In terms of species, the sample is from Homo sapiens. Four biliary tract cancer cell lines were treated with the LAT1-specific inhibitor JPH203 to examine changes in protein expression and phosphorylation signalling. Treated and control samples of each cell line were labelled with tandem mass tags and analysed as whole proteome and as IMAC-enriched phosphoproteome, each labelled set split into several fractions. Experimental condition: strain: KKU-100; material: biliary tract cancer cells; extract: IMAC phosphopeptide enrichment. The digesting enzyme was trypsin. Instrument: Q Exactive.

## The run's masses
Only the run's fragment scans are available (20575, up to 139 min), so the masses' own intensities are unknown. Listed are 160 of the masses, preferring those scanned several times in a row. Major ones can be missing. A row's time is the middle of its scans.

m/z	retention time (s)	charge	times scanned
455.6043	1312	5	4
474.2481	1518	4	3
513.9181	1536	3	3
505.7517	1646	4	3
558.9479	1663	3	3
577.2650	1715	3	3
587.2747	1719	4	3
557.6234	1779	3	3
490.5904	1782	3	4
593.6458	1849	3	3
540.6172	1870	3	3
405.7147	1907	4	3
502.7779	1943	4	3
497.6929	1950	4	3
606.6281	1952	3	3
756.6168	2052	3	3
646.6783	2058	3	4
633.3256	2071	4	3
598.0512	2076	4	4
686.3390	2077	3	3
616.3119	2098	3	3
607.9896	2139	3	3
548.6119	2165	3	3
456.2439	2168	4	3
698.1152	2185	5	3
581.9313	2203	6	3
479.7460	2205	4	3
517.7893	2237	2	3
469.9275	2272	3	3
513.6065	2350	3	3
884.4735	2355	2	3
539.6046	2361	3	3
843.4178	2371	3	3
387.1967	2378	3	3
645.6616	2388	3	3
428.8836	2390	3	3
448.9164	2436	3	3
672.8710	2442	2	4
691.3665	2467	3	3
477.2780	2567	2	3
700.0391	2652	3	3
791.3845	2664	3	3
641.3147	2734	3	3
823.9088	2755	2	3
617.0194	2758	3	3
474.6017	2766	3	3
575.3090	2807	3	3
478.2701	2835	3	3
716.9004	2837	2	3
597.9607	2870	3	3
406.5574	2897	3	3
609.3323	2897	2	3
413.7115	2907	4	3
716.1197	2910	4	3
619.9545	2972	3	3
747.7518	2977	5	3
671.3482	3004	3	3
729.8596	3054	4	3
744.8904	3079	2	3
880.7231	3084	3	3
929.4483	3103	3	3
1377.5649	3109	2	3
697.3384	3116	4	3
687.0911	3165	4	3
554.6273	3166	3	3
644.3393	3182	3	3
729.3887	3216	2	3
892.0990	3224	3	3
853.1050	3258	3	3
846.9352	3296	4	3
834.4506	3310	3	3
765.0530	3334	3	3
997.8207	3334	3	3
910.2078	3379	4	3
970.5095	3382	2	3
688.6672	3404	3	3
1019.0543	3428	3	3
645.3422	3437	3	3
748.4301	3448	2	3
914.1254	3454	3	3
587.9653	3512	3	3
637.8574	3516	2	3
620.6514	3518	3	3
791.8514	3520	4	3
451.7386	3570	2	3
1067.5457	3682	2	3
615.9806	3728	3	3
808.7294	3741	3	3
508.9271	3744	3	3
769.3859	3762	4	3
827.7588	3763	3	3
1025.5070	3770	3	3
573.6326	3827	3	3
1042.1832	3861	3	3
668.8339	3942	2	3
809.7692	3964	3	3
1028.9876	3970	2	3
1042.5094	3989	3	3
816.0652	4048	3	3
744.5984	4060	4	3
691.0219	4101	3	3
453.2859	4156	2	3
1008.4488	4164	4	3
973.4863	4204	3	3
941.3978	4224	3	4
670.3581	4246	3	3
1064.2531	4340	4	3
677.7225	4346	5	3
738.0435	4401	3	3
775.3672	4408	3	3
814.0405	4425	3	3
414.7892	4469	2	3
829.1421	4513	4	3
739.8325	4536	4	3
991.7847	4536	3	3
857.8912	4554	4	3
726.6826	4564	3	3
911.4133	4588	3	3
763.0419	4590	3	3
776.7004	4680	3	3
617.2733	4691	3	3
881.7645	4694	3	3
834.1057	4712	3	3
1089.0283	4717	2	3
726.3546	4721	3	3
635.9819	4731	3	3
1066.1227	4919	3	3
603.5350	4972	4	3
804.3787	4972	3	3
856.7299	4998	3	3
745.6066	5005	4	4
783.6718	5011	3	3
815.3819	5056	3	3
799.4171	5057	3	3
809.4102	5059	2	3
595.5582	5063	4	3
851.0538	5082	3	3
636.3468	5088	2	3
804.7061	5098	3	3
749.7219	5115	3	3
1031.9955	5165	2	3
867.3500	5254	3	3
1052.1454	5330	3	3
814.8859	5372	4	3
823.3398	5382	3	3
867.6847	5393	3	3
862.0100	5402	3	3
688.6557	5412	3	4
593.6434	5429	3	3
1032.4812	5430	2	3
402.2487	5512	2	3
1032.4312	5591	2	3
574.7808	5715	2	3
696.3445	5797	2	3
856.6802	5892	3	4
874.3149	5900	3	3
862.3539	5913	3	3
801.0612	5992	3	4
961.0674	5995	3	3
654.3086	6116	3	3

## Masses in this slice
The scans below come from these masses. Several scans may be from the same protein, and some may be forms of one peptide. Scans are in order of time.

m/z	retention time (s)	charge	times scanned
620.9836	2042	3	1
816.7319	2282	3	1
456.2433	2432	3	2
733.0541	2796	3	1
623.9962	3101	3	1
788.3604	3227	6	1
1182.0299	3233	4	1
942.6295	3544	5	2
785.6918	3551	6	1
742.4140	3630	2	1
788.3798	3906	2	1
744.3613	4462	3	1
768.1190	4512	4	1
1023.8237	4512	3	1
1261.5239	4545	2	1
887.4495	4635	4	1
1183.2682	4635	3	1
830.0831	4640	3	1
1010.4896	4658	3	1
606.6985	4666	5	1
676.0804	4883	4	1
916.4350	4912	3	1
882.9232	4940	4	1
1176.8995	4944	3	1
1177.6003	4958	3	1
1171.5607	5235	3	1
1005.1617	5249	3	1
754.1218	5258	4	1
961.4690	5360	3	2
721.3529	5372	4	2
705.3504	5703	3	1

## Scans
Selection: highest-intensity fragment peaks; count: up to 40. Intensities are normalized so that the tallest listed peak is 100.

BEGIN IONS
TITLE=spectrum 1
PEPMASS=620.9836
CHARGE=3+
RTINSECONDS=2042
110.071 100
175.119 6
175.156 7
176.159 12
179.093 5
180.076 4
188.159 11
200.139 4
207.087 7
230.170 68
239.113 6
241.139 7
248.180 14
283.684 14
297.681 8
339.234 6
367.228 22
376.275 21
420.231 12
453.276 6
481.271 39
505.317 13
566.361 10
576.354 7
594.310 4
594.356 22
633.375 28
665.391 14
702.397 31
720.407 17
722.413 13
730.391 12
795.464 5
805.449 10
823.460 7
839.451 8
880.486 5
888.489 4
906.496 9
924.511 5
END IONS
Peak identities:
y1+ +K(tmt) 376.275
y2+ +E 505.317
y3+ +A 576.354
y4+ +G 633.375
b1+ +(tmt)-H 367.228
b2+ +N 481.271
b2++ 241.139
b3+ +I 594.356
b3++ 297.681
b4+ +A 665.391
b5+ +G 722.413
b6+ +T 823.460
b7+ +T 924.511
y5-H3PO4+ 702.397
y6-H3PO4+ 839.451
y6-H3PO4++ 420.231
b6-H2O+ 805.449
b7-H2O+ 906.496
b10-H3PO4++ 594.310
a1+ 339.234
a2+ 453.276
a3+ 566.361
a6+ 795.464
internal TH 239.113
H immonium 110.071
cleaved tag 230.170
Top candidate: (tmt)-HNIAGTTHS(ph)GAEK(tmt), probability 98%
From: Tyrosine-protein phosphatase non-receptor type 12 (PTPN12, Q05209)

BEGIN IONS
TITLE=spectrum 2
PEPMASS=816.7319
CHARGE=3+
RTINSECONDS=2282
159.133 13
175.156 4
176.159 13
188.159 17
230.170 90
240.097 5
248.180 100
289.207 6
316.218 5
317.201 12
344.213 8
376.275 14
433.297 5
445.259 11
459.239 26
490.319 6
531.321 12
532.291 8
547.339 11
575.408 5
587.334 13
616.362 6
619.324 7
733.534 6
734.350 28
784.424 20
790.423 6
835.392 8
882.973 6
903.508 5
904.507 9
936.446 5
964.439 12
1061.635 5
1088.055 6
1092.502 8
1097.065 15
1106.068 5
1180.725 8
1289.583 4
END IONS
Peak identities:
y1+ +K(tmt) 376.275
y2+ +K(tmt) 733.534
y6++ 587.334
cleaved tag 230.170
Top candidate: (tmt)-VDFMET(ph)ENSS(ph)SVK(tmt)K(tmt), probability 20%; (tmt)-VDFMET(ph)ENS(ph)SSVK(tmt)K(tmt), probability 10%; (tmt)-VDFMET(ph)ENSSS(ph)VK(tmt)K(tmt), probability 10%; (tmt)-VDFMETENS(ph)S(ph)SVK(tmt)K(tmt), probability 5%; anything else, probability 55%
The site of the modification is ambiguous.
From: RecQ-like DNA helicase BLM (BLM, P54132), if the peptide is right

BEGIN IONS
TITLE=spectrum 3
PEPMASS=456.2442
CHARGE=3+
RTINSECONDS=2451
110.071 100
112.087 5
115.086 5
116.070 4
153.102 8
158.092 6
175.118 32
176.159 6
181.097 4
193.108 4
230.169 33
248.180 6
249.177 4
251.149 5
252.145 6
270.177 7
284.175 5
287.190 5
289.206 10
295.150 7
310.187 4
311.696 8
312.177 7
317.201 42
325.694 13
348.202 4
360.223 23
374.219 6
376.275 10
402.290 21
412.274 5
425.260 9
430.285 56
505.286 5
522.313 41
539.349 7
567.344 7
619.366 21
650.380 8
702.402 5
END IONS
Peak identities:
y1+ +R 175.118
y2+ +H 312.177
y3+ +L 425.260
y4+ +P 522.313
y5+ +P 619.366
y5++ 310.187
b1+ +(tmt)-S 317.201
b2+ +L 430.285
b3+ +H 567.344
b3++ 284.175
y1-NH3+ 158.092
y2-NH3+ 295.150
y4-NH3+ 505.286
y6-H3PO4+ 702.402
b2-H2O+ 412.274
b4-H3PO4+ 650.380
b4-H3PO4++ 325.694
b5-H3PO4++ 374.219
a1+ 289.206
a2+ 402.290
a3+ 539.349
internal LH 251.149
internal PLH 348.202
H immonium 110.071
R-NH3 immonium 112.087
cleaved tag 230.169
Top candidate: (tmt)-SLHT(ph)PPLHR, probability 99%
From: Protein-tyrosine kinase 2-beta (PTK2B, Q14289)

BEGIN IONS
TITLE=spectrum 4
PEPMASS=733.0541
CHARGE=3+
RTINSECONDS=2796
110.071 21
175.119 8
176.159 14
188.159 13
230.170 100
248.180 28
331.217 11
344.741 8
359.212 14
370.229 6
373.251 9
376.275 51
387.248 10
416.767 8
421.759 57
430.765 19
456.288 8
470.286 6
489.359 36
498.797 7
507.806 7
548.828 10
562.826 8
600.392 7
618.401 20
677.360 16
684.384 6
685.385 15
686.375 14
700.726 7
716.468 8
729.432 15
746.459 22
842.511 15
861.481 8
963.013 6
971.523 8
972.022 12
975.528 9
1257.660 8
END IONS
Peak identities:
y1+ +K(tmt) 376.275
y2+ +L 489.359
y3+ +E 618.401
y4+ +Q 746.459
y5+ +D 861.481
y6+ +N 975.528
y9+ +PGQ 1257.660
b1+ +(tmt)-E 359.212
b2+ +K(tmt) 716.468
b3++ +G 387.248
y3-H2O+ 600.392
y4-NH3+ 729.432
b4-H3PO4+ 842.511
b4-H3PO4++ 421.759
b5-H3PO4++ 470.286
b6-H3PO4++ 498.797
b7-H3PO4++ 562.826
b9-H3PO4++ 677.360
a1+ 331.217
cleaved tag 230.170
Top candidate: (tmt)-EK(tmt)GS(ph)PGQNDQELK(tmt), probability 99%
From: tRNA dimethylallyltransferase (TRIT1, Q9H3H1)

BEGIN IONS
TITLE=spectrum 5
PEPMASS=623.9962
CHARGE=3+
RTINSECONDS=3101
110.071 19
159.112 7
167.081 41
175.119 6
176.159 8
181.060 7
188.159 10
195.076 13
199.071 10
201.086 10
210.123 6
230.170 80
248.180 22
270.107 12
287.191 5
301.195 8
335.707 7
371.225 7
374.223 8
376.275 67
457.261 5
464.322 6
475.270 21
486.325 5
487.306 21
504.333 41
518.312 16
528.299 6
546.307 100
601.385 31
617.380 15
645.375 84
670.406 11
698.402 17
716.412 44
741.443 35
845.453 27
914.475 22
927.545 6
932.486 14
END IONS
Peak identities:
y1+ +K(tmt) 376.275
y2+ +Q 504.333
y3+ +P 601.385
y3++ 301.195
b1+ +(tmt)-G 287.191
b2+ +S 374.223
b3+ +T 475.270
b4+ +A 546.307
b5+ +V 645.375
b6+ +A 716.412
b7+ +E 845.453
b8+ +S 932.486
y2-H2O+ 486.325
y2-NH3+ 487.306
y4-H3PO4+ 670.406
y4-H3PO4++ 335.707
y5-H3PO4+ 741.443
y5-H3PO4++ 371.225
y7-H3PO4+ 927.545
b3-H2O+ 457.261
b4-H2O+ 528.299
b6-H2O+ 698.402
b8-H2O+ 914.475
a4+ 518.312
a5+ 617.380
internal AE 201.086
cleaved tag 230.170
Top candidate: (tmt)-GSTAVAESVAS(ph)PQK(tmt), probability 99%
From: TP53-binding protein 1 (TP53BP1, Q12888)

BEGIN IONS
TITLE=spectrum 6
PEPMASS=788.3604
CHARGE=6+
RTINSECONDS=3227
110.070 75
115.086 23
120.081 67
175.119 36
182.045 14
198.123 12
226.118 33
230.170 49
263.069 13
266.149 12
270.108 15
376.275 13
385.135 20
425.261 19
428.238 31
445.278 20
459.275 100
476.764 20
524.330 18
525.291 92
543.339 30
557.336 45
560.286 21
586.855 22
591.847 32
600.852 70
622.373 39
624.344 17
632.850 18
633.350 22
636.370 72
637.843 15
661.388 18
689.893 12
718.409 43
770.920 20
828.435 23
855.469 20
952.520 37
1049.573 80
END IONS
Peak identities:
y1+ +R 175.119
y3+ +LH 425.261
y4+ +V 524.330
y5+ +H 661.388
y6+ +G 718.409
y7+ +H 855.469
y7++ 428.238
y8+ +P 952.520
y8++ 476.764
y9+ +P 1049.573
y9++ 525.291
y11++ +PQ 637.843
b4+ 560.286
b5++ +K(tmt) 459.275
b7++ +PV 557.336
b8++ +S 600.852
b9++ +A 636.370
b12++ +PGD 770.920
b13++ +D 828.435
b8-H2O++ 591.847
internal PQ-CO 198.123
internal PQ 226.118
internal DM(ox) 263.069
internal PGD 270.108
internal PGDD 385.135
H immonium 110.070
F immonium 120.081
cleaved tag 230.170
Top candidate: (tmt)-GSGEK(tmt)PVSAPGDDTES(ph)LHS(ph)QGEEEFDM(ox)PQPPHGHVLHR, probability 50%; (tmt)-GSGEK(tmt)PVSAPGDDT(ph)ESLHS(ph)QGEEEFDM(ox)PQPPHGHVLHR, probability 20%; (tmt)-GSGEK(tmt)PVSAPGDDT(ph)ES(ph)LHSQGEEEFDM(ox)PQPPHGHVLHR, probability 20%
The site of the modification is ambiguous.
From: TP53-binding protein 1 (TP53BP1, Q12888)

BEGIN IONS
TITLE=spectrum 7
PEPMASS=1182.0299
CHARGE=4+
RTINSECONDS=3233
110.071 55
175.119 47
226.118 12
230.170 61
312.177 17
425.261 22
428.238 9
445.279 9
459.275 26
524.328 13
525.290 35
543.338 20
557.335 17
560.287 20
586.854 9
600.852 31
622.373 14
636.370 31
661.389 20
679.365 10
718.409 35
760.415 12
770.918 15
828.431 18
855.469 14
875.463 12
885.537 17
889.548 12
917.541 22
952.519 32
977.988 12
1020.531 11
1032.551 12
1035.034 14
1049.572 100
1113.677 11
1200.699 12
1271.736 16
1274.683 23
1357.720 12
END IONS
Peak identities:
y1+ +R 175.119
y2+ +H 312.177
y3+ +L 425.261
y4+ +V 524.328
y5+ +H 661.389
y6+ +G 718.409
y7+ +H 855.469
y7++ 428.238
y8+ +P 952.519
y9+ +P 1049.572
y9++ 525.290
y11+ +PQ 1274.683
b4+ 560.287
b5+ +K(tmt) 917.541
b5++ 459.275
b7++ +PV 557.335
b8+ +S 1200.699
b8++ 600.852
b9+ +A 1271.736
b9++ 636.370
b12++ +PGD 770.918
b13++ +D 828.431
y9-NH3+ 1032.551
y12-CH4SO+ 1357.720
b16-H3PO4++ 977.988
a5+ 889.548
internal PQ 226.118
H immonium 110.071
cleaved tag 230.170
Top candidate: (tmt)-GSGEK(tmt)PVSAPGDDTES(ph)LHS(ph)QGEEEFDM(ox)PQPPHGHVLHR, probability 55%; (tmt)-GSGEK(tmt)PVSAPGDDT(ph)ESLHS(ph)QGEEEFDM(ox)PQPPHGHVLHR, probability 25%; (tmt)-GSGEK(tmt)PVSAPGDDT(ph)ES(ph)LHSQGEEEFDM(ox)PQPPHGHVLHR, probability 5%
The site of the modification is ambiguous.
From: TP53-binding protein 1 (TP53BP1, Q12888)

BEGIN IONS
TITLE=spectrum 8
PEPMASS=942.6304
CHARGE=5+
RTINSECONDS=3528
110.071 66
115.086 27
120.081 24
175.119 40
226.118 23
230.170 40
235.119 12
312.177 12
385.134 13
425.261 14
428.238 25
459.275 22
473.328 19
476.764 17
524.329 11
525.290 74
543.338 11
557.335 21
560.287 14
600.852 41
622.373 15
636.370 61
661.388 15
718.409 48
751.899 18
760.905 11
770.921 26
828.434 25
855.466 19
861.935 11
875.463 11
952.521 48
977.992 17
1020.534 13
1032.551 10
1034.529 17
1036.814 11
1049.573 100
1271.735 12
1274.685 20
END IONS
Peak identities:
y1+ +R 175.119
y2+ +H 312.177
y3+ +L 425.261
y4+ +V 524.329
y5+ +H 661.388
y6+ +G 718.409
y7+ +H 855.466
y7++ 428.238
y8+ +P 952.521
y8++ 476.764
y9+ +P 1049.573
y9++ 525.290
y11+ +PQ 1274.685
b4+ 560.287
b5++ +K(tmt) 459.275
b7++ +PV 557.335
b8++ +S 600.852
b9+ +A 1271.735
b9++ 636.370
b12++ +PGD 770.921
b13++ +D 828.434
y9-NH3+ 1032.551
b16-H3PO4++ 977.992
b17-H3PO4++ 1034.529
internal PQ 226.118
internal PH 235.119
internal PGDD 385.134
H immonium 110.071
F immonium 120.081
cleaved tag 230.170
Top candidate: (tmt)-GSGEK(tmt)PVSAPGDDTES(ph)LHS(ph)QGEEEFDMPQPPHGHVLHR, probability 60%; (tmt)-GSGEK(tmt)PVSAPGDDT(ph)ESLHS(ph)QGEEEFDMPQPPHGHVLHR, probability 30%
The site of the modification is ambiguous.
From: TP53-binding protein 1 (TP53BP1, Q12888)

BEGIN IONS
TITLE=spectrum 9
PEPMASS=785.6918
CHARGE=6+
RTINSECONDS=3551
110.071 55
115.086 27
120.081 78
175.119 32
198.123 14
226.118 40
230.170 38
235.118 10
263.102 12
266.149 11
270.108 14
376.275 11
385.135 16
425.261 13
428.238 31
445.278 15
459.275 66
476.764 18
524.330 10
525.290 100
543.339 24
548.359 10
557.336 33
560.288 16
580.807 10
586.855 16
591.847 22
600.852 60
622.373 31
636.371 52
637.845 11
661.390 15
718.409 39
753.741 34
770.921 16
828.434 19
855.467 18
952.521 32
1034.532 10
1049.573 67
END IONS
Peak identities:
y1+ +R 175.119
y3+ +LH 425.261
y4+ +V 524.330
y5+ +H 661.390
y6+ +G 718.409
y7+ +H 855.467
y7++ 428.238
y8+ +P 952.521
y8++ 476.764
y9+ +P 1049.573
y9++ 525.290
y11++ +PQ 637.845
b4+ 560.288
b5++ +K(tmt) 459.275
b7++ +PV 557.336
b8++ +S 600.852
b9++ +A 636.371
b12++ +PGD 770.921
b13++ +D 828.434
y10-NH3++ 580.807
b8-H2O++ 591.847
b17-H3PO4++ 1034.532
internal PQ-CO 198.123
internal PQ 226.118
internal PH 235.118
internal FD 263.102
internal PGD 270.108
internal PGDD 385.135
H immonium 110.071
F immonium 120.081
cleaved tag 230.170
Top candidate: (tmt)-GSGEK(tmt)PVSAPGDDTES(ph)LHS(ph)QGEEEFDMPQPPHGHVLHR, probability 55%; (tmt)-GSGEK(tmt)PVSAPGDDT(ph)ESLHS(ph)QGEEEFDMPQPPHGHVLHR, probability 25%; (tmt)-GSGEK(tmt)PVSAPGDDT(ph)ES(ph)LHSQGEEEFDMPQPPHGHVLHR, probability 10%
The site of the modification is ambiguous.
From: TP53-binding protein 1 (TP53BP1, Q12888)

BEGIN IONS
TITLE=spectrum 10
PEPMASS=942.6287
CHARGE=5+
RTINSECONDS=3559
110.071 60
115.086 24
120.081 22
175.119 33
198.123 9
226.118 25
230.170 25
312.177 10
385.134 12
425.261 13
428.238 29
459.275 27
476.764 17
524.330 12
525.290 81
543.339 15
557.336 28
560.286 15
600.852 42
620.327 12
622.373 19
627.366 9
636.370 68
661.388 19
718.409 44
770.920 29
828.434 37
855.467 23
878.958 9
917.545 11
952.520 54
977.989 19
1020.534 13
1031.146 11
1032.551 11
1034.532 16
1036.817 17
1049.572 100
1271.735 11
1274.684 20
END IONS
Peak identities:
y1+ +R 175.119
y2+ +H 312.177
y3+ +L 425.261
y4+ +V 524.330
y5+ +H 661.388
y6+ +G 718.409
y7+ +H 855.467
y7++ 428.238
y8+ +P 952.520
y8++ 476.764
y9+ +P 1049.572
y9++ 525.290
y11+ +PQ 1274.684
b4+ 560.286
b5+ +K(tmt) 917.545
b5++ 459.275
b7++ +PV 557.336
b8++ +S 600.852
b9+ +A 1271.735
b9++ 636.370
b12++ +PGD 770.920
b13++ +D 828.434
b14++ +T 878.958
y9-NH3+ 1032.551
b9-H2O++ 627.366
b16-H3PO4++ 977.989
b17-H3PO4++ 1034.532
internal PQ-CO 198.123
internal PQ 226.118
internal PGDD 385.134
H immonium 110.071
F immonium 120.081
cleaved tag 230.170
Top candidate: (tmt)-GSGEK(tmt)PVSAPGDDTES(ph)LHS(ph)QGEEEFDMPQPPHGHVLHR, probability 90%; (tmt)-GSGEK(tmt)PVSAPGDDT(ph)ESLHS(ph)QGEEEFDMPQPPHGHVLHR, probability 5%
The site of the modification is ambiguous.
From: TP53-binding protein 1 (TP53BP1, Q12888)

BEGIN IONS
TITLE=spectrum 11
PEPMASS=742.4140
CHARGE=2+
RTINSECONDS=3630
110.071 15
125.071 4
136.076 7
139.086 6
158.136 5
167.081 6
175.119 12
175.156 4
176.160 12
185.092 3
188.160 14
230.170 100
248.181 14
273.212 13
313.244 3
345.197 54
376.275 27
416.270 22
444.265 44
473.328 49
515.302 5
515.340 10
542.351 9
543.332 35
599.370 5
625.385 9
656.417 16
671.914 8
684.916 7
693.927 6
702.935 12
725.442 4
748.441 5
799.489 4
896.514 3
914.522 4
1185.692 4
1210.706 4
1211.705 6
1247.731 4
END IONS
Peak identities:
y1+ +K(tmt) 376.275
y2+ +P 473.328
b1+ +(tmt)-D 345.197
b2+ +V 444.265
b3+ +V 543.332
b4+ +L 656.417
y3-H3PO4+ 542.351
b5-H2O+ 725.442
a2+ 416.270
a3+ 515.340
cleaved tag 230.170
Top candidate: (tmt)-DVVLSTS(ph)PK(tmt), probability 80%; (tmt)-DVVLS(ph)TSPK(tmt), probability 10%; (tmt)-DVVLST(ph)SPK(tmt), probability 5%
The site of the modification is ambiguous.
From: Ubiquitin carboxyl-terminal hydrolase 36 (USP36, Q9P275)

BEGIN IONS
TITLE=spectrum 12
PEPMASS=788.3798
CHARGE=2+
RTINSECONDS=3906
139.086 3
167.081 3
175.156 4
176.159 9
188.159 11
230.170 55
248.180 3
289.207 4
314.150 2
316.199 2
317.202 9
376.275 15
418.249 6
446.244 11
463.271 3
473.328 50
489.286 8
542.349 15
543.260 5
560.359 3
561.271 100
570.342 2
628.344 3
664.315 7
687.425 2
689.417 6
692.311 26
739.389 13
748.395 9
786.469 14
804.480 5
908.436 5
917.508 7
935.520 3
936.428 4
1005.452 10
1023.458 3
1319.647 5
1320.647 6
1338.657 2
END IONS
Peak identities:
y1+ +K(tmt) 376.275
y2+ +P 473.328
b1+ +(tmt)-S 317.202
b2+ +E 446.244
b3+ +D 561.271
b4+ +M 692.311
b6+ +PF 936.428
y3-H3PO4+ 542.349
y4-H3PO4+ 689.417
y5-H3PO4+ 786.469
y6-H3PO4+ 917.508
b3-H2O+ 543.260
b7-H3PO4+ 1005.452
a1+ 289.207
a2+ 418.249
a4+ 664.315
a6+ 908.436
parent-H3PO4++ 739.389
cleaved tag 230.170
Top candidate: (tmt)-SEDMPFS(ph)PK(tmt), probability 99%
From: TP53-binding protein 1 (TP53BP1, Q12888)

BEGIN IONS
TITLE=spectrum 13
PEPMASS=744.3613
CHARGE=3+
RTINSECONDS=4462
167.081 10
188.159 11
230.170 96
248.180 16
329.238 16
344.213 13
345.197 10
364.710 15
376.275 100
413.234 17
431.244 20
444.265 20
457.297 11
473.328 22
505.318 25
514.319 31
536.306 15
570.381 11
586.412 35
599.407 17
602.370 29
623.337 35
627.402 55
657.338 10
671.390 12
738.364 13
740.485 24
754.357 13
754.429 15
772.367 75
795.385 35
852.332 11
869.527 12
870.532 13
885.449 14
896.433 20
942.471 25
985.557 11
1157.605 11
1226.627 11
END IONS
Peak identities:
y1+ +K(tmt) 376.275
y2+ +C(cam) 536.306
y3+ +S 623.337
y4+ +D 738.364
y5+ +G 795.385
y6+ +T 896.433
b1+ +(tmt)-N 344.213
b2+ +S 431.244
b4+ +PE 657.338
b5+ +D 772.367
b6+ +L 885.449
b7+ +G 942.471
b2-H2O+ 413.234
b5-H2O+ 754.357
cleaved tag 230.170
Top candidate: (tmt)-NSPEDLGLS(ph)LTGDSC(cam)K(tmt), probability 98%
From: TP53-binding protein 1 (TP53BP1, Q12888)

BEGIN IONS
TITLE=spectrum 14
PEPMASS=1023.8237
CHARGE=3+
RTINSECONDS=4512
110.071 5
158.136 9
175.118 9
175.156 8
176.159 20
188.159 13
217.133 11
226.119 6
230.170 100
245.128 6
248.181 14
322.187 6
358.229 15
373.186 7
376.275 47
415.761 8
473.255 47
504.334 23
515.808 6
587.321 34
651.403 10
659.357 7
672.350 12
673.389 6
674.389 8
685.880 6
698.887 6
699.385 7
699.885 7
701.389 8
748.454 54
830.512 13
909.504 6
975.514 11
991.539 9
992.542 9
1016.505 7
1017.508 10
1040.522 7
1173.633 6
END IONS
Peak identities:
y1+ +K(tmt) 376.275
y2+ +Q 504.334
y3+ +F 651.403
y4+ +P 748.454
y7+ +GGE 991.539
b1+ +(tmt)-Q 358.229
b2+ +D 473.255
b3+ +K(tmt) 830.512
b3++ 415.761
b6+ +PMD 1173.633
b6++ 587.321
b8-H3PO4++ 672.350
internal PF-CO 217.133
internal PF 245.128
internal PFQ 373.186
internal DK(tmt)PM 701.389
cleaved tag 230.170
y7+ isotope 992.542
Top candidate: (tmt)-QDK(tmt)PMDTS(ph)VLS(ph)EEGGEPFQK(tmt), probability 60%; (tmt)-QDK(tmt)PMDT(ph)SVLS(ph)EEGGEPFQK(tmt), probability 35%
The site of the modification is ambiguous.
From: TP53-binding protein 1 (TP53BP1, Q12888)

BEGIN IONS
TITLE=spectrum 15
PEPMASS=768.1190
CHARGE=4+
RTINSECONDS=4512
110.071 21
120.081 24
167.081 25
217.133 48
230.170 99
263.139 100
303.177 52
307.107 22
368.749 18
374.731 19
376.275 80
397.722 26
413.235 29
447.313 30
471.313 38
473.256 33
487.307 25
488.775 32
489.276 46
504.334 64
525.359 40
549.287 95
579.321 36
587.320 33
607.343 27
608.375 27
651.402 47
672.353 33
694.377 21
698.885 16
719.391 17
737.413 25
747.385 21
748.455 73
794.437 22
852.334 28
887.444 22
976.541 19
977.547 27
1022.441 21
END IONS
Peak identities:
y1+ +K(tmt) 376.275
y2+ +Q 504.334
y3+ +F 651.402
y4+ +P 748.455
y4++ 374.731
b2+ +(tmt)-QD 473.256
b6++ 587.320
y2-NH3+ 487.307
b8-H3PO4++ 672.353
F immonium 120.081
cleaved tag 230.170
Top candidate: (tmt)-QDK(tmt)PMDTS(ph)VLS(ph)EEGGEPFQK(tmt), probability 50%; (tmt)-QDK(tmt)PMDT(ph)SVLS(ph)EEGGEPFQK(tmt), probability 30%; anything else, probability 20%
The site of the modification is ambiguous.
From: TP53-binding protein 1 (TP53BP1, Q12888)

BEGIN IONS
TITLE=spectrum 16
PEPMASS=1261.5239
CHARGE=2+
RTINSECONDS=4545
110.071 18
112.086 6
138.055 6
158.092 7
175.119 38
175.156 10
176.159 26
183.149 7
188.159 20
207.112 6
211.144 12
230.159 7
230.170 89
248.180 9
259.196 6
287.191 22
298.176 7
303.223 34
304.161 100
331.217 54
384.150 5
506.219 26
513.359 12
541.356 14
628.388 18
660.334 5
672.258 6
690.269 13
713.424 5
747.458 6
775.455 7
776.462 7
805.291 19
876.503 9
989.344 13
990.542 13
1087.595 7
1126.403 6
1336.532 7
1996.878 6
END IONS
Peak identities:
y1+ +R 175.119
y2+ +E 304.161
y4+ +SD 506.219
b1+ +(tmt)-T 331.217
b3+ +PL 541.356
b4+ +S 628.388
b5+ +F 775.455
b6+ +T 876.503
b7+ +N 990.542
b8+ +P 1087.595
y1-NH3+ 158.092
y6-H3PO4+ 690.269
y7-H3PO4+ 805.291
a1+ 303.223
a3+ 513.359
a5+ 747.458
internal PL-CO 183.149
internal PL 211.144
internal PLS 298.176
internal PLSFTN 660.334
H immonium 110.071
R-NH3 immonium 112.086
cleaved tag 230.170
Top candidate: (tmt)-TPLSFTNPLHS(ph)DDS(ph)DSDER, probability 98%
From: Tyrosine-protein phosphatase non-receptor type 12 (PTPN12, Q05209)

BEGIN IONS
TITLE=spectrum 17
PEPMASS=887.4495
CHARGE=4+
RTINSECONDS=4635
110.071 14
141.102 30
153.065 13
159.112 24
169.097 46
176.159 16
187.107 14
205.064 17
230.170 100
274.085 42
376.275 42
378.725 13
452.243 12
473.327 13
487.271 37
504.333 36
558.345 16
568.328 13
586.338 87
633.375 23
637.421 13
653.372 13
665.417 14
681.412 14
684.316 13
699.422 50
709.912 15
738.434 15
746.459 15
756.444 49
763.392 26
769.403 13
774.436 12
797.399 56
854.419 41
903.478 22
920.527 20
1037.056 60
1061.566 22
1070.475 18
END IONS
Peak identities:
y1+ +K(tmt) 376.275
y2+ +Q 504.333
y3+ +E 633.375
y4+ +L 746.459
y7+ +GEE 1061.566
y8++ +K(tmt) 709.912
y9++ +E 774.436
y11++ +EE 903.478
y14++ +PAV 1037.056
b4+ 684.316
b5+ +L 797.399
b6+ +G 854.419
b3-H3PO4+ 487.271
b4-H3PO4+ 586.338
b5-H3PO4+ 699.422
b6-H3PO4+ 756.444
b8-H2O+ 1070.475
a5+ 769.403
internal AP-CO 141.102
internal SV-CO 159.112
internal AP 169.097
internal SV 187.107
internal GM(ox) 205.064
cleaved tag 230.170
Top candidate: (tmt)-TS(ph)SVLGM(ox)SVESAPAVEEEK(tmt)GEELEQK(tmt), probability 50%; (tmt)-TSS(ph)VLGM(ox)SVESAPAVEEEK(tmt)GEELEQK(tmt), probability 40%; (tmt)-T(ph)SSVLGM(ox)SVESAPAVEEEK(tmt)GEELEQK(tmt), probability 5%
The site of the modification is ambiguous.
From: TP53-binding protein 1 (TP53BP1, Q12888)

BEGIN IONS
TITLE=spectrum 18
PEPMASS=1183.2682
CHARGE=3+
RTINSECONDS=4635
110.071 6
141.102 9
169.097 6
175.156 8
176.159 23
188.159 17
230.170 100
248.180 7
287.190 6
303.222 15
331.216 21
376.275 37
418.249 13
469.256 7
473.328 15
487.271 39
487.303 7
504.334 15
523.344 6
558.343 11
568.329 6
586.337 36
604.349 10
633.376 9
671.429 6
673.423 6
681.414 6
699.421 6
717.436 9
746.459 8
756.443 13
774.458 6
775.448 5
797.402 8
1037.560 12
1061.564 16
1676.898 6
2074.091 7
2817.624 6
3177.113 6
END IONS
Peak identities:
y1+ +K(tmt) 376.275
y2+ +Q 504.334
y3+ +E 633.376
y4+ +L 746.459
y7+ +GEE 1061.564
y10+ +EEK(tmt) 1676.898
b1+ +(tmt)-T 331.216
b2+ +S 418.249
b4+ +SV 604.349
b5+ +L 717.436
b6+ +G 774.458
y2-NH3+ 487.303
b3-H2O+ 487.271
b4-H2O+ 586.337
b5-H2O+ 699.421
b6-H2O+ 756.443
a1+ 303.222
internal AP-CO 141.102
internal AP 169.097
cleaved tag 230.170
Top candidate: (tmt)-TSSVLGM(ox)S(ph)VESAPAVEEEK(tmt)GEELEQK(tmt) as its M+1 isotope, probability 55%; (tmt)-TSSVLGM(ox)SVES(ph)APAVEEEK(tmt)GEELEQK(tmt) as its M+1 isotope, probability 15%; (tmt)-TSS(ph)VLGM(ox)SVESAPAVEEEK(tmt)GEELEQK(tmt) as its M+1 isotope, probability 15%
The site of the modification is ambiguous.
From: TP53-binding protein 1 (TP53BP1, Q12888)

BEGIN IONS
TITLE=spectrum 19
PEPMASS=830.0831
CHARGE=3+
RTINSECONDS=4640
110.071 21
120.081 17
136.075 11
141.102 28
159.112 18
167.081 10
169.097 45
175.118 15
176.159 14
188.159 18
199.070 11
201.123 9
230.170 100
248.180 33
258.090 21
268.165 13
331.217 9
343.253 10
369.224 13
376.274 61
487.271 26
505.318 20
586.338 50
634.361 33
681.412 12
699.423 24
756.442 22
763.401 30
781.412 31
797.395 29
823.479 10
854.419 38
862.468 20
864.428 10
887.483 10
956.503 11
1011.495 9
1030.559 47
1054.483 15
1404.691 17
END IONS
Peak identities:
y1+ +K(tmt) 376.274
y2+ +E 505.318
y3+ +E 634.361
y4+ +E 763.401
y5+ +V 862.468
y7+ +PA 1030.559
b1+ +(tmt)-T 331.217
b5+ 797.395
b6+ +G 854.419
b3-H3PO4+ 487.271
b4-H3PO4+ 586.338
b5-H3PO4+ 699.423
b6-H3PO4+ 756.442
b7-H3PO4+ 887.483
b8-H2O+ 1054.483
internal AP-CO 141.102
internal AP 169.097
internal PAV 268.165
cleaved tag 230.170
Top candidate: (tmt)-TSS(ph)VLGMSVESAPAVEEEK(tmt), probability 65%; (tmt)-TS(ph)SVLGMSVESAPAVEEEK(tmt), probability 35%
The site of the modification is ambiguous.
From: TP53-binding protein 1 (TP53BP1, Q12888)

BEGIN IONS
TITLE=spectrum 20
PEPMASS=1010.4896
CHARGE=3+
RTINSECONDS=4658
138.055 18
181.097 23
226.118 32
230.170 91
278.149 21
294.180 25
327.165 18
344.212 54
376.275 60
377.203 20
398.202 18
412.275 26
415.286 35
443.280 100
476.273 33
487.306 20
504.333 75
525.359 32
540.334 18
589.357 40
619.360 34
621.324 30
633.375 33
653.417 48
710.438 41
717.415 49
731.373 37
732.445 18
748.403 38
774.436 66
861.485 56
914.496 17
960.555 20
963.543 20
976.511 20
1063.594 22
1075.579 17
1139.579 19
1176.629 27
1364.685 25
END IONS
Peak identities:
y1+ +K(tmt) 376.275
y2+ +Q 504.333
y3+ +D 619.360
y4+ +E 748.403
y5+ +L 861.485
y6+ +V 960.555
y7+ +D 1075.579
y8+ +T 1176.629
b1+ +(tmt)-M(ox) 377.203
b2+ +V 476.273
b3+ +I 589.357
b4+ +Q 717.415
b5+ +G 774.436
y2-NH3+ 487.306
y4-NH3+ 731.373
b2-CH4SO+ 412.275
b3-CH4SO+ 525.359
b4-CH4SO+ 653.417
b5-CH4SO+ 710.438
internal PQ 226.118
cleaved tag 230.170
Top candidate: (tmt)-M(ox)VIQGPSS(ph)PQGEAM(ox)VTDVLEDQK(tmt), probability 80%; (tmt)-M(ox)VIQGPS(ph)SPQGEAM(ox)VTDVLEDQK(tmt), probability 20%
The site of the modification is ambiguous.
From: TP53-binding protein 1 (TP53BP1, Q12888)

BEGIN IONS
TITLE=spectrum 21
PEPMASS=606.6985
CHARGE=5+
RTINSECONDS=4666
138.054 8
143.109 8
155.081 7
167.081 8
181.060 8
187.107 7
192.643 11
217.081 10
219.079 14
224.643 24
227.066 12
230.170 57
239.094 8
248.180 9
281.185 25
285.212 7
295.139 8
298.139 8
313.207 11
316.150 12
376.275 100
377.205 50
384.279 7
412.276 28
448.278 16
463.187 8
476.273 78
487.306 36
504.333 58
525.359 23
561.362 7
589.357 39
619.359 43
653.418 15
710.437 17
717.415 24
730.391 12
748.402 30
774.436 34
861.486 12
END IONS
Peak identities:
y1+ +K(tmt) 376.275
y2+ +Q 504.333
y3+ +D 619.359
y4+ +E 748.402
y5+ +L 861.486
b1+ +(tmt)-M(ox) 377.205
b2+ +V 476.273
b3+ +I 589.357
b4+ +Q 717.415
b5+ +G 774.436
y2-NH3+ 487.306
y4-H2O+ 730.391
b2-CH4SO+ 412.276
b3-CH4SO+ 525.359
b4-CH4SO+ 653.418
b5-CH4SO+ 710.437
a2+ 448.278
a3+ 561.362
internal GP 155.081
internal TD 217.081
internal AM(ox) 219.079
internal VTD-H2O 298.139
internal VTD 316.150
internal M(ox)VTD 463.187
cleaved tag 230.170
Top candidate: (tmt)-M(ox)VIQGPSS(ph)PQGEAM(ox)VTDVLEDQK(tmt), probability 65%; (tmt)-M(ox)VIQGPS(ph)SPQGEAM(ox)VTDVLEDQK(tmt), probability 20%; anything else, probability 15%
The site of the modification is ambiguous.
From: TP53-binding protein 1 (TP53BP1, Q12888)

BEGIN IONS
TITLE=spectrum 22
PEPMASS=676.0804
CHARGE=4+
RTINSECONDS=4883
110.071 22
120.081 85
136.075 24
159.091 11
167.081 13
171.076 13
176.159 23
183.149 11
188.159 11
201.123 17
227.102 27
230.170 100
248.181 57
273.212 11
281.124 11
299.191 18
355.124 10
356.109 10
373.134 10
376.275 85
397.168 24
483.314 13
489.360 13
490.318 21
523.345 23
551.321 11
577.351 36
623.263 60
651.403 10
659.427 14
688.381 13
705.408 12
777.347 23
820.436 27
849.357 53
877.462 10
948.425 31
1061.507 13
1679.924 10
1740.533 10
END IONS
Peak identities:
y1+ +K(tmt) 376.275
y2+ +N 490.318
y3+ +S 577.351
y4+ +Q 705.408
y5+ +D 820.436
b1+ +(tmt)-S(ph) 397.168
b3+ +PE 623.263
b5+ +PE 849.357
b6+ +V 948.425
b7+ +L 1061.507
y4-NH3+ 688.381
internal LS 201.123
internal PE 227.102
internal QED-H2O 355.124
internal QED 373.134
F immonium 120.081
cleaved tag 230.170
Top candidate: (tmt)-S(ph)PEPEVLSTQEDLFDQSNK(tmt), probability 99%
From: TP53-binding protein 1 (TP53BP1, Q12888)

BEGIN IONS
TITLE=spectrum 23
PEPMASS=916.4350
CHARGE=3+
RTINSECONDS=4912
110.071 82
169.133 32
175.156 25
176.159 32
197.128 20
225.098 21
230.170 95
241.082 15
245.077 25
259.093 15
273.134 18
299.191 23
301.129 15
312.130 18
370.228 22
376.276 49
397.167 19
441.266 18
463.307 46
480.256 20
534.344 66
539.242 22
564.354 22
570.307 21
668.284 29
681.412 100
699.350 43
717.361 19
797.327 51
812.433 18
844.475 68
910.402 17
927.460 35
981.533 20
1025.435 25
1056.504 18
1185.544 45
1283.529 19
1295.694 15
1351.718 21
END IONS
Peak identities:
y1+ +K(tmt) 376.276
y2+ +S 463.307
y3+ +A 534.344
y4+ +F 681.412
y5+ +Y 844.475
y6+ +H 981.533
y10+ 1351.718
b1+ +(tmt)-S(ph) 397.167
b3+ +AA 539.242
b4+ +E 668.284
b5+ +E 797.327
b6+ +L 910.402
b7+ +D 1025.435
b9+ +EE 1283.529
b2-H3PO4+ 370.228
b3-H3PO4+ 441.266
b4-H3PO4+ 570.307
b5-H3PO4+ 699.350
b6-H3PO4+ 812.433
b7-H3PO4+ 927.460
b8-H3PO4+ 1056.504
b9-H3PO4+ 1185.544
internal PV-CO 169.133
internal PV 197.128
internal SH 225.098
internal EE-H2O 241.082
internal DE 245.077
internal EE 259.093
internal HY-CO 273.134
internal HY 301.129
internal SSH 312.130
H immonium 110.071
cleaved tag 230.170
Top candidate: (tmt)-S(ph)AAEELDEEIPVSSHYFASK(tmt), probability 99%
From: RecQ-like DNA helicase BLM (BLM, P54132)

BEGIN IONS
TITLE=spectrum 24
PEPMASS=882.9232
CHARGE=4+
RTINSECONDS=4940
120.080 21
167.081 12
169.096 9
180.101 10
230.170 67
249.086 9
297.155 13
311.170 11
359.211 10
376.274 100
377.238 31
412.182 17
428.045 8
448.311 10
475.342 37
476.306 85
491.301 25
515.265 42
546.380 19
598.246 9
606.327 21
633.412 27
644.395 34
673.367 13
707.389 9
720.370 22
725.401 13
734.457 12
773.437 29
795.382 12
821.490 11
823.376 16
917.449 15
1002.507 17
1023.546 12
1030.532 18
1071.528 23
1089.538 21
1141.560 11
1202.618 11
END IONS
Peak identities:
y1+ +K(tmt) 376.274
y2+ +D 491.301
y3+ +D 606.327
y4+ +N 720.370
b1+ +(tmt)-F 377.238
b2+ +V 476.306
b4+ +PA 644.395
b5+ +E 773.437
b7+ +ND 1002.507
b8+ +S 1089.538
b9+ +I 1202.618
y6-H3PO4+ 917.449
y7-H3PO4+ 1030.532
b8-H2O+ 1071.528
a2+ 448.311
internal PA 169.096
internal PAQ 297.155
internal PAEN 412.182
internal PAQDGE 598.246
F immonium 120.080
cleaved tag 230.170
Top candidate: (tmt)-FVPAENDSILM(ox)NPAQDGEVQLS(ph)QNDDK(tmt), probability 99%
From: TP53-binding protein 1 (TP53BP1, Q12888)

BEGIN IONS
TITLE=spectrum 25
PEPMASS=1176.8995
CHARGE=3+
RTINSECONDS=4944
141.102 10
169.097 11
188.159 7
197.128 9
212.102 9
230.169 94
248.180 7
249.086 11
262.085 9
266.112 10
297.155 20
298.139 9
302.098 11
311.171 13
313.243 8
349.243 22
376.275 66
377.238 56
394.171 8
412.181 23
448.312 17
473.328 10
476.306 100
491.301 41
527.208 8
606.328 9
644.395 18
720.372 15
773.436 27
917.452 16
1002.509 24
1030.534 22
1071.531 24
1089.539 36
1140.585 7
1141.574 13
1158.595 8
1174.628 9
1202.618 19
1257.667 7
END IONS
The same neutral mass as scan 24, in a different charge state and at about the same time. Shared peaks include that scan's b5+, b7+, b8+, b9+, y1+, y2+, y3+ and y4+.
Peak identities:
y1+ +K(tmt) 376.275
y2+ +D 491.301
y3+ +D 606.328
y4+ +N 720.372
b1+ +(tmt)-F 377.238
b2+ +V 476.306
b4+ +PA 644.395
b5+ +E 773.436
b7+ +ND 1002.509
b8+ +S 1089.539
b9+ +I 1202.618
y6-H3PO4+ 917.452
y7-H3PO4+ 1030.534
y8-H3PO4+ 1158.595
y9-H3PO4+ 1257.667
b8-H2O+ 1071.531
a1+ 349.243
a2+ 448.312
a9+ 1174.628
internal PA-CO 141.102
internal PA 169.097
internal VP 197.128
internal NP 212.102
internal M(ox)N 262.085
internal PAQ 297.155
internal PAE 298.139
internal DGE 302.098
internal PAEN 412.181
internal PAEND 527.208
cleaved tag 230.169
Top candidate: (tmt)-FVPAENDSILM(ox)NPAQDGEVQLS(ph)QNDDK(tmt), probability 90%
From: TP53-binding protein 1 (TP53BP1, Q12888)

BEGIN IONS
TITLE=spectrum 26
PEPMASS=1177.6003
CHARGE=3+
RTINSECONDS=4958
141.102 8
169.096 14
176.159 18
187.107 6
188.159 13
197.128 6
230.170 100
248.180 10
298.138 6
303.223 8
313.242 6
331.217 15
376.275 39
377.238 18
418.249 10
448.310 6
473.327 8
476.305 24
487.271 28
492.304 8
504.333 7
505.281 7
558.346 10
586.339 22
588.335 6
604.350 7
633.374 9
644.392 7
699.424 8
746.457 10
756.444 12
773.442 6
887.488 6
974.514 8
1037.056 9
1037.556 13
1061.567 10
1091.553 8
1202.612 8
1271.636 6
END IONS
Peak identities:
y1+ +K(tmt) 376.275
y2+ +Q 504.333
y3+ +E 633.374
y4+ +L 746.457
y7+ +GEE 1061.567
y14++ 1037.056
b1+ +(tmt)-T 331.217
b2+ +S 418.249
b3-H3PO4+ 487.271
b4-H3PO4+ 586.339
b5-H3PO4+ 699.424
b6-H3PO4+ 756.444
b7-H3PO4+ 887.488
b8-H3PO4+ 974.514
a1+ 303.223
cleaved tag 230.170
y14++ isotope 1037.556
Top candidate: (tmt)-TSS(ph)VLGMSVESAPAVEEEK(tmt)GEELEQK(tmt), probability 80%; (tmt)-TSSVLGMS(ph)VESAPAVEEEK(tmt)GEELEQK(tmt), probability 15%
The site of the modification is ambiguous.
From: TP53-binding protein 1 (TP53BP1, Q12888)

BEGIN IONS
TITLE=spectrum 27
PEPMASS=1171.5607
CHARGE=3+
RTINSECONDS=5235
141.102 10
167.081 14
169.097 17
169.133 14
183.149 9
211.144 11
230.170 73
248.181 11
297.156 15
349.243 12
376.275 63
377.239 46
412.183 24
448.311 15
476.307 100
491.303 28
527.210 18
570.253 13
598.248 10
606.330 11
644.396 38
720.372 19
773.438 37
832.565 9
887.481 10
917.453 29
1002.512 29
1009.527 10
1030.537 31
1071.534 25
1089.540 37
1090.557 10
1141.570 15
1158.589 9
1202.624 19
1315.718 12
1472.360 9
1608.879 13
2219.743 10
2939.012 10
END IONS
Relative to scan 24, this peptide measures about 16.00 Da lighter. The peaks in common include that scan's b5+, b7+, b8+, b9+, y1+, y2+, y3+ and y4+.
Peak identities:
y1+ +K(tmt) 376.275
y2+ +D 491.303
y3+ +D 606.330
y4+ +N 720.372
b1+ +(tmt)-F 377.239
b2+ +V 476.307
b4+ +PA 644.396
b5+ +E 773.438
b6+ +N 887.481
b7+ +D 1002.512
b8+ +S 1089.540
b9+ +I 1202.624
b10+ +L 1315.718
y6-H3PO4+ 917.453
y7-H3PO4+ 1030.537
y8-H3PO4+ 1158.589
b8-H2O+ 1071.534
a1+ 349.243
a2+ 448.311
internal PA-CO 141.102
internal PA 169.097
internal PAQ 297.156
internal PAEN 412.183
internal PAEND 527.210
internal PAQDGE 598.248
cleaved tag 230.170
Top candidate: (tmt)-FVPAENDSILMNPAQDGEVQLS(ph)QNDDK(tmt), probability 99%
From: TP53-binding protein 1 (TP53BP1, Q12888)

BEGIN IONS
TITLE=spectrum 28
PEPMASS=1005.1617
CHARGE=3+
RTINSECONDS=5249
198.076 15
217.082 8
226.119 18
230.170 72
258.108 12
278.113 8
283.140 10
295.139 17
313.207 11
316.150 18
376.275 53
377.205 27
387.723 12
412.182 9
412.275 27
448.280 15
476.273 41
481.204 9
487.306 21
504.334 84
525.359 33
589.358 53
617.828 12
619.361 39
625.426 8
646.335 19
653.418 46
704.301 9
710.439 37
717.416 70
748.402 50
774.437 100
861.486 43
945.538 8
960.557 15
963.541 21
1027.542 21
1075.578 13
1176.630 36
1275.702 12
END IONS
Peak identities:
y1+ +K(tmt) 376.275
y2+ +Q 504.334
y3+ +D 619.361
y4+ +E 748.402
y5+ +L 861.486
y6+ +V 960.557
y7+ +D 1075.578
y8+ +T 1176.630
y9+ +V 1275.702
b1+ +(tmt)-M(ox) 377.205
b2+ +V 476.273
b3+ +I 589.358
b4+ +Q 717.416
b5+ +G 774.437
y2-NH3+ 487.306
b2-CH4SO+ 412.275
b3-CH4SO+ 525.359
b4-CH4SO+ 653.418
b5-CH4SO+ 710.439
b8-H3PO4+ 1027.542
a2+ 448.280
internal TD 217.082
internal PQ 226.119
internal GEA 258.108
internal QGP 283.140
internal VTD 316.150
internal PQGE 412.182
cleaved tag 230.170
Top candidate: (tmt)-M(ox)VIQGPSS(ph)PQGEAMVTDVLEDQK(tmt), probability 75%; (tmt)-M(ox)VIQGPS(ph)SPQGEAMVTDVLEDQK(tmt), probability 25%
The site of the modification is ambiguous.
From: TP53-binding protein 1 (TP53BP1, Q12888)

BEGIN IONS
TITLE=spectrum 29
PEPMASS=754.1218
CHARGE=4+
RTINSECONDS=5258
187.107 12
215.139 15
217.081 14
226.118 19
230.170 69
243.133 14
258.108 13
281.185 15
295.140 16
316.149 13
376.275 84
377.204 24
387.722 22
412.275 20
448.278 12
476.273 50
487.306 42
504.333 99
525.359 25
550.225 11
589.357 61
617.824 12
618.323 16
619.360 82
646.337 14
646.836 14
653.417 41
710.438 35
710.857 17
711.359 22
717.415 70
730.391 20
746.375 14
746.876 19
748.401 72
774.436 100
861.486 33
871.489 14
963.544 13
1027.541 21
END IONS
Peak identities:
y1+ +K(tmt) 376.275
y2+ +Q 504.333
y3+ +D 619.360
y4+ +E 748.401
y5+ +L 861.486
b1+ +(tmt)-M(ox) 377.204
b2+ +V 476.273
b3+ +I 589.357
b4+ +Q 717.415
b5+ +G 774.436
b6+ +P 871.489
y2-NH3+ 487.306
y4-H2O+ 730.391
b2-CH4SO+ 412.275
b3-CH4SO+ 525.359
b4-CH4SO+ 653.417
b5-CH4SO+ 710.438
b8-H3PO4+ 1027.541
a2+ 448.278
internal LE-CO 215.139
internal TD 217.081
internal PQ 226.118
internal LE 243.133
internal GEA 258.108
internal VTD 316.149
cleaved tag 230.170
Top candidate: (tmt)-M(ox)VIQGPSS(ph)PQGEAMVTDVLEDQK(tmt), probability 80%; (tmt)-M(ox)VIQGPS(ph)SPQGEAMVTDVLEDQK(tmt), probability 20%
The site of the modification is ambiguous.
From: TP53-binding protein 1 (TP53BP1, Q12888)

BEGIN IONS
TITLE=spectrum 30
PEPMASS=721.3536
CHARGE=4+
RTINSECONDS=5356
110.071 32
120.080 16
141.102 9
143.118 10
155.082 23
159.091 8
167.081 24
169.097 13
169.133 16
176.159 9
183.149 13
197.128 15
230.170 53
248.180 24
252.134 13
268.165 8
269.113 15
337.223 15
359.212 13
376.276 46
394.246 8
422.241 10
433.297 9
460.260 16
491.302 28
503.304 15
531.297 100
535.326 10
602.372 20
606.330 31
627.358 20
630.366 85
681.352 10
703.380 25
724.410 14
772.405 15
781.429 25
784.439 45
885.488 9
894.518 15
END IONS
Peak identities:
y1+ +K(tmt) 376.276
y2+ +D 491.302
y3+ +D 606.330
y4+ +P 703.380
b1+ +(tmt)-E 359.212
b2+ +T 460.260
b3+ +A 531.297
b4+ +V 630.366
b6+ +PG 784.439
y5-H3PO4+ 772.405
y6-H3PO4+ 885.488
a3+ 503.304
a4+ 602.372
internal PG 155.082
internal VP-CO 169.133
internal VP 197.128
internal PGP 252.134
internal AVP 268.165
internal PGPLG 422.241
internal PGPLGI 535.326
cleaved tag 230.170
Top candidate: (tmt)-ETAVPGPLGIEDIS(ph)PNLS(ph)PDDK(tmt), probability 99%
From: TP53-binding protein 1 (TP53BP1, Q12888)

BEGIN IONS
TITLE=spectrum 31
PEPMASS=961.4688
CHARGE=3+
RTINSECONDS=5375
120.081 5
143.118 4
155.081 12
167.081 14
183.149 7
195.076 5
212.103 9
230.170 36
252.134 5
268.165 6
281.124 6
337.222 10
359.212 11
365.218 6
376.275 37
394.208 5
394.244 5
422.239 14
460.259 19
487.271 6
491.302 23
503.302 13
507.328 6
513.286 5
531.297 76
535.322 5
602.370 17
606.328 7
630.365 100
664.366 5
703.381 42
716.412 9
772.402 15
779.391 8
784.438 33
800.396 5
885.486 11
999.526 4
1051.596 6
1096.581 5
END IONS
Same neutral mass as scan 30, in a different charge state and at about the same time. Recurring here: that scan's b2+, b3+, b4+, b6+, y1+, y2+, y3+ and y4+.
Peak identities:
y1+ +K(tmt) 376.275
y2+ +D 491.302
y3+ +D 606.328
y4+ +P 703.381
b1+ +(tmt)-E 359.212
b2+ +T 460.259
b3+ +A 531.297
b4+ +V 630.365
b6+ +PG 784.438
b9+ +PLG 1051.596
y5-H3PO4+ 772.402
y6-H3PO4+ 885.486
y7-H3PO4+ 999.526
y8-H3PO4+ 1096.581
b3-H2O+ 513.286
a3+ 503.302
a4+ 602.370
internal PG 155.081
internal PN 212.103
internal PGP 252.134
internal AVP 268.165
internal PGPL 365.218
internal PGPLG 422.239
internal PGPLGI 535.322
cleaved tag 230.170
Top candidate: (tmt)-ETAVPGPLGIEDIS(ph)PNLS(ph)PDDK(tmt), probability 99%
From: TP53-binding protein 1 (TP53BP1, Q12888)

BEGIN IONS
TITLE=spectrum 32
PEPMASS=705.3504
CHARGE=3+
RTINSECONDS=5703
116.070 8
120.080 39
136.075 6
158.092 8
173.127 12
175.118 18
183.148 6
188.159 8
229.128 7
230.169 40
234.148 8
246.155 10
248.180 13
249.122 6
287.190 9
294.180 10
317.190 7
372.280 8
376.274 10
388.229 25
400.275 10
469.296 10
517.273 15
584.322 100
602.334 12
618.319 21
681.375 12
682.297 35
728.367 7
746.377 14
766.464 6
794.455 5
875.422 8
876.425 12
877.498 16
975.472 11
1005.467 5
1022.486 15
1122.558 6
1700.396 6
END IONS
Peak identities:
y1+ +R 175.118
y2+ +A 246.155
y3+ +A 317.190
y4+ +A 388.229
y5+ +E 517.273
y6+ +T 618.319
y7+ +Q 746.377
y8+ +E 875.422
y9+ +F 1022.486
b1+ +(tmt)-G 287.190
b2+ +I 400.275
b4+ +S(ph)D 682.297
y1-NH3+ 158.092
y2-NH3+ 229.128
y7-H2O+ 728.367
y9-NH3+ 1005.467
b3-H3PO4+ 469.296
b4-H3PO4+ 584.322
b5-H3PO4+ 681.375
b6-H3PO4+ 794.455
b7-H2O+ 975.472
a2+ 372.280
F immonium 120.080
cleaved tag 230.169
Top candidate: (tmt)-GIS(ph)DPLTVFEQTEAAAR, probability 99%
From: Alkyldihydroxyacetonephosphate synthase, peroxisomal (AGPS, O00116)

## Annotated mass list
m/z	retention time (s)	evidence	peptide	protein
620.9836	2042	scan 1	(tmt)-HNIAGTTHS(ph)GAEK(tmt)	PTPN12
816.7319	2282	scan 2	(tmt)-VDFMET(ph)ENSS(ph)SVK(tmt)K(tmt) (only a guess)	BLM, if the peptide is right
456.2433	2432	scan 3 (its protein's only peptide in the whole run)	(tmt)-SLHT(ph)PPLHR	PTK2B (rests on one peptide)
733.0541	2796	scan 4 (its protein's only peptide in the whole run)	(tmt)-EK(tmt)GS(ph)PGQNDQELK(tmt)	TRIT1 (rests on one peptide)
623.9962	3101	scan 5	(tmt)-GSTAVAESVAS(ph)PQK(tmt)	TP53BP1
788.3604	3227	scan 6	(tmt)-GSGEK(tmt)PVSAPGDDTES(ph)LHS(ph)QGEEEFDM(ox)PQPPHGHVLHR (site uncertain)	TP53BP1
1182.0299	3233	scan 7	(tmt)-GSGEK(tmt)PVSAPGDDTES(ph)LHS(ph)QGEEEFDM(ox)PQPPHGHVLHR (site uncertain)	TP53BP1
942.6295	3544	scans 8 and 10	(tmt)-GSGEK(tmt)PVSAPGDDTES(ph)LHS(ph)QGEEEFDMPQPPHGHVLHR (site uncertain)	TP53BP1
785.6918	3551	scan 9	(tmt)-GSGEK(tmt)PVSAPGDDTES(ph)LHS(ph)QGEEEFDMPQPPHGHVLHR (site uncertain)	TP53BP1
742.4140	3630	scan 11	(tmt)-DVVLSTS(ph)PK(tmt) (site uncertain)	USP36
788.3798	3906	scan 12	(tmt)-SEDMPFS(ph)PK(tmt)	TP53BP1
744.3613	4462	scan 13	(tmt)-NSPEDLGLS(ph)LTGDSC(cam)K(tmt)	TP53BP1
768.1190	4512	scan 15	(tmt)-QDK(tmt)PMDTS(ph)VLS(ph)EEGGEPFQK(tmt) (site uncertain)	TP53BP1
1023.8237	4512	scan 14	(tmt)-QDK(tmt)PMDTS(ph)VLS(ph)EEGGEPFQK(tmt) (site uncertain)	TP53BP1
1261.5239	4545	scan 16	(tmt)-TPLSFTNPLHS(ph)DDS(ph)DSDER	PTPN12
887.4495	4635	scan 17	(tmt)-TS(ph)SVLGM(ox)SVESAPAVEEEK(tmt)GEELEQK(tmt) (site uncertain)	TP53BP1
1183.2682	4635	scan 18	(tmt)-TSSVLGM(ox)S(ph)VESAPAVEEEK(tmt)GEELEQK(tmt) as its M+1 isotope (site uncertain)	TP53BP1
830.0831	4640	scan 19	(tmt)-TSS(ph)VLGMSVESAPAVEEEK(tmt) (site uncertain)	TP53BP1
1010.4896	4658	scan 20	(tmt)-M(ox)VIQGPSS(ph)PQGEAM(ox)VTDVLEDQK(tmt) (site uncertain)	TP53BP1
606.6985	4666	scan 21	(tmt)-M(ox)VIQGPSS(ph)PQGEAM(ox)VTDVLEDQK(tmt) (site uncertain)	TP53BP1
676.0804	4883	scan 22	(tmt)-S(ph)PEPEVLSTQEDLFDQSNK(tmt)	TP53BP1
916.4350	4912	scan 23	(tmt)-S(ph)AAEELDEEIPVSSHYFASK(tmt)	BLM
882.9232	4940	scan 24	(tmt)-FVPAENDSILM(ox)NPAQDGEVQLS(ph)QNDDK(tmt)	TP53BP1
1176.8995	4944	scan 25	(tmt)-FVPAENDSILM(ox)NPAQDGEVQLS(ph)QNDDK(tmt)	TP53BP1
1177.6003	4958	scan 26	(tmt)-TSS(ph)VLGMSVESAPAVEEEK(tmt)GEELEQK(tmt) (site uncertain)	TP53BP1
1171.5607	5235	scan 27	(tmt)-FVPAENDSILMNPAQDGEVQLS(ph)QNDDK(tmt)	TP53BP1
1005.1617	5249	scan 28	(tmt)-M(ox)VIQGPSS(ph)PQGEAMVTDVLEDQK(tmt) (site uncertain)	TP53BP1
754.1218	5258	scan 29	(tmt)-M(ox)VIQGPSS(ph)PQGEAMVTDVLEDQK(tmt) (site uncertain)	TP53BP1
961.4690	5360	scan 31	(tmt)-ETAVPGPLGIEDIS(ph)PNLS(ph)PDDK(tmt)	TP53BP1
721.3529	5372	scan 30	(tmt)-ETAVPGPLGIEDIS(ph)PNLS(ph)PDDK(tmt)	TP53BP1
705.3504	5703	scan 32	(tmt)-GIS(ph)DPLTVFEQTEAAAR	AGPS

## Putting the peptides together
- Scans 1 and 16: 2 peptides of Tyrosine-protein phosphatase non-receptor type 12 (PTPN12, Q05209). These scans cover residues 593-611 and 653-665 of its 780 residues.
- Scans 5, 6, 7, 8, 9, 10, 12, 13, 14, 15, 17, 18, 19, 20, 21, 22, 24, 25, 26, 27, 28, 29, 30 and 31: 11 peptides of TP53-binding protein 1 (TP53BP1, Q12888). These scans cover residues 117-142, 259-267, 294-312, 388-407, 499-514, 559-585, 1018-1031, 1107-1129, 1201-1238 and 1413-1434 of its 1972 residues.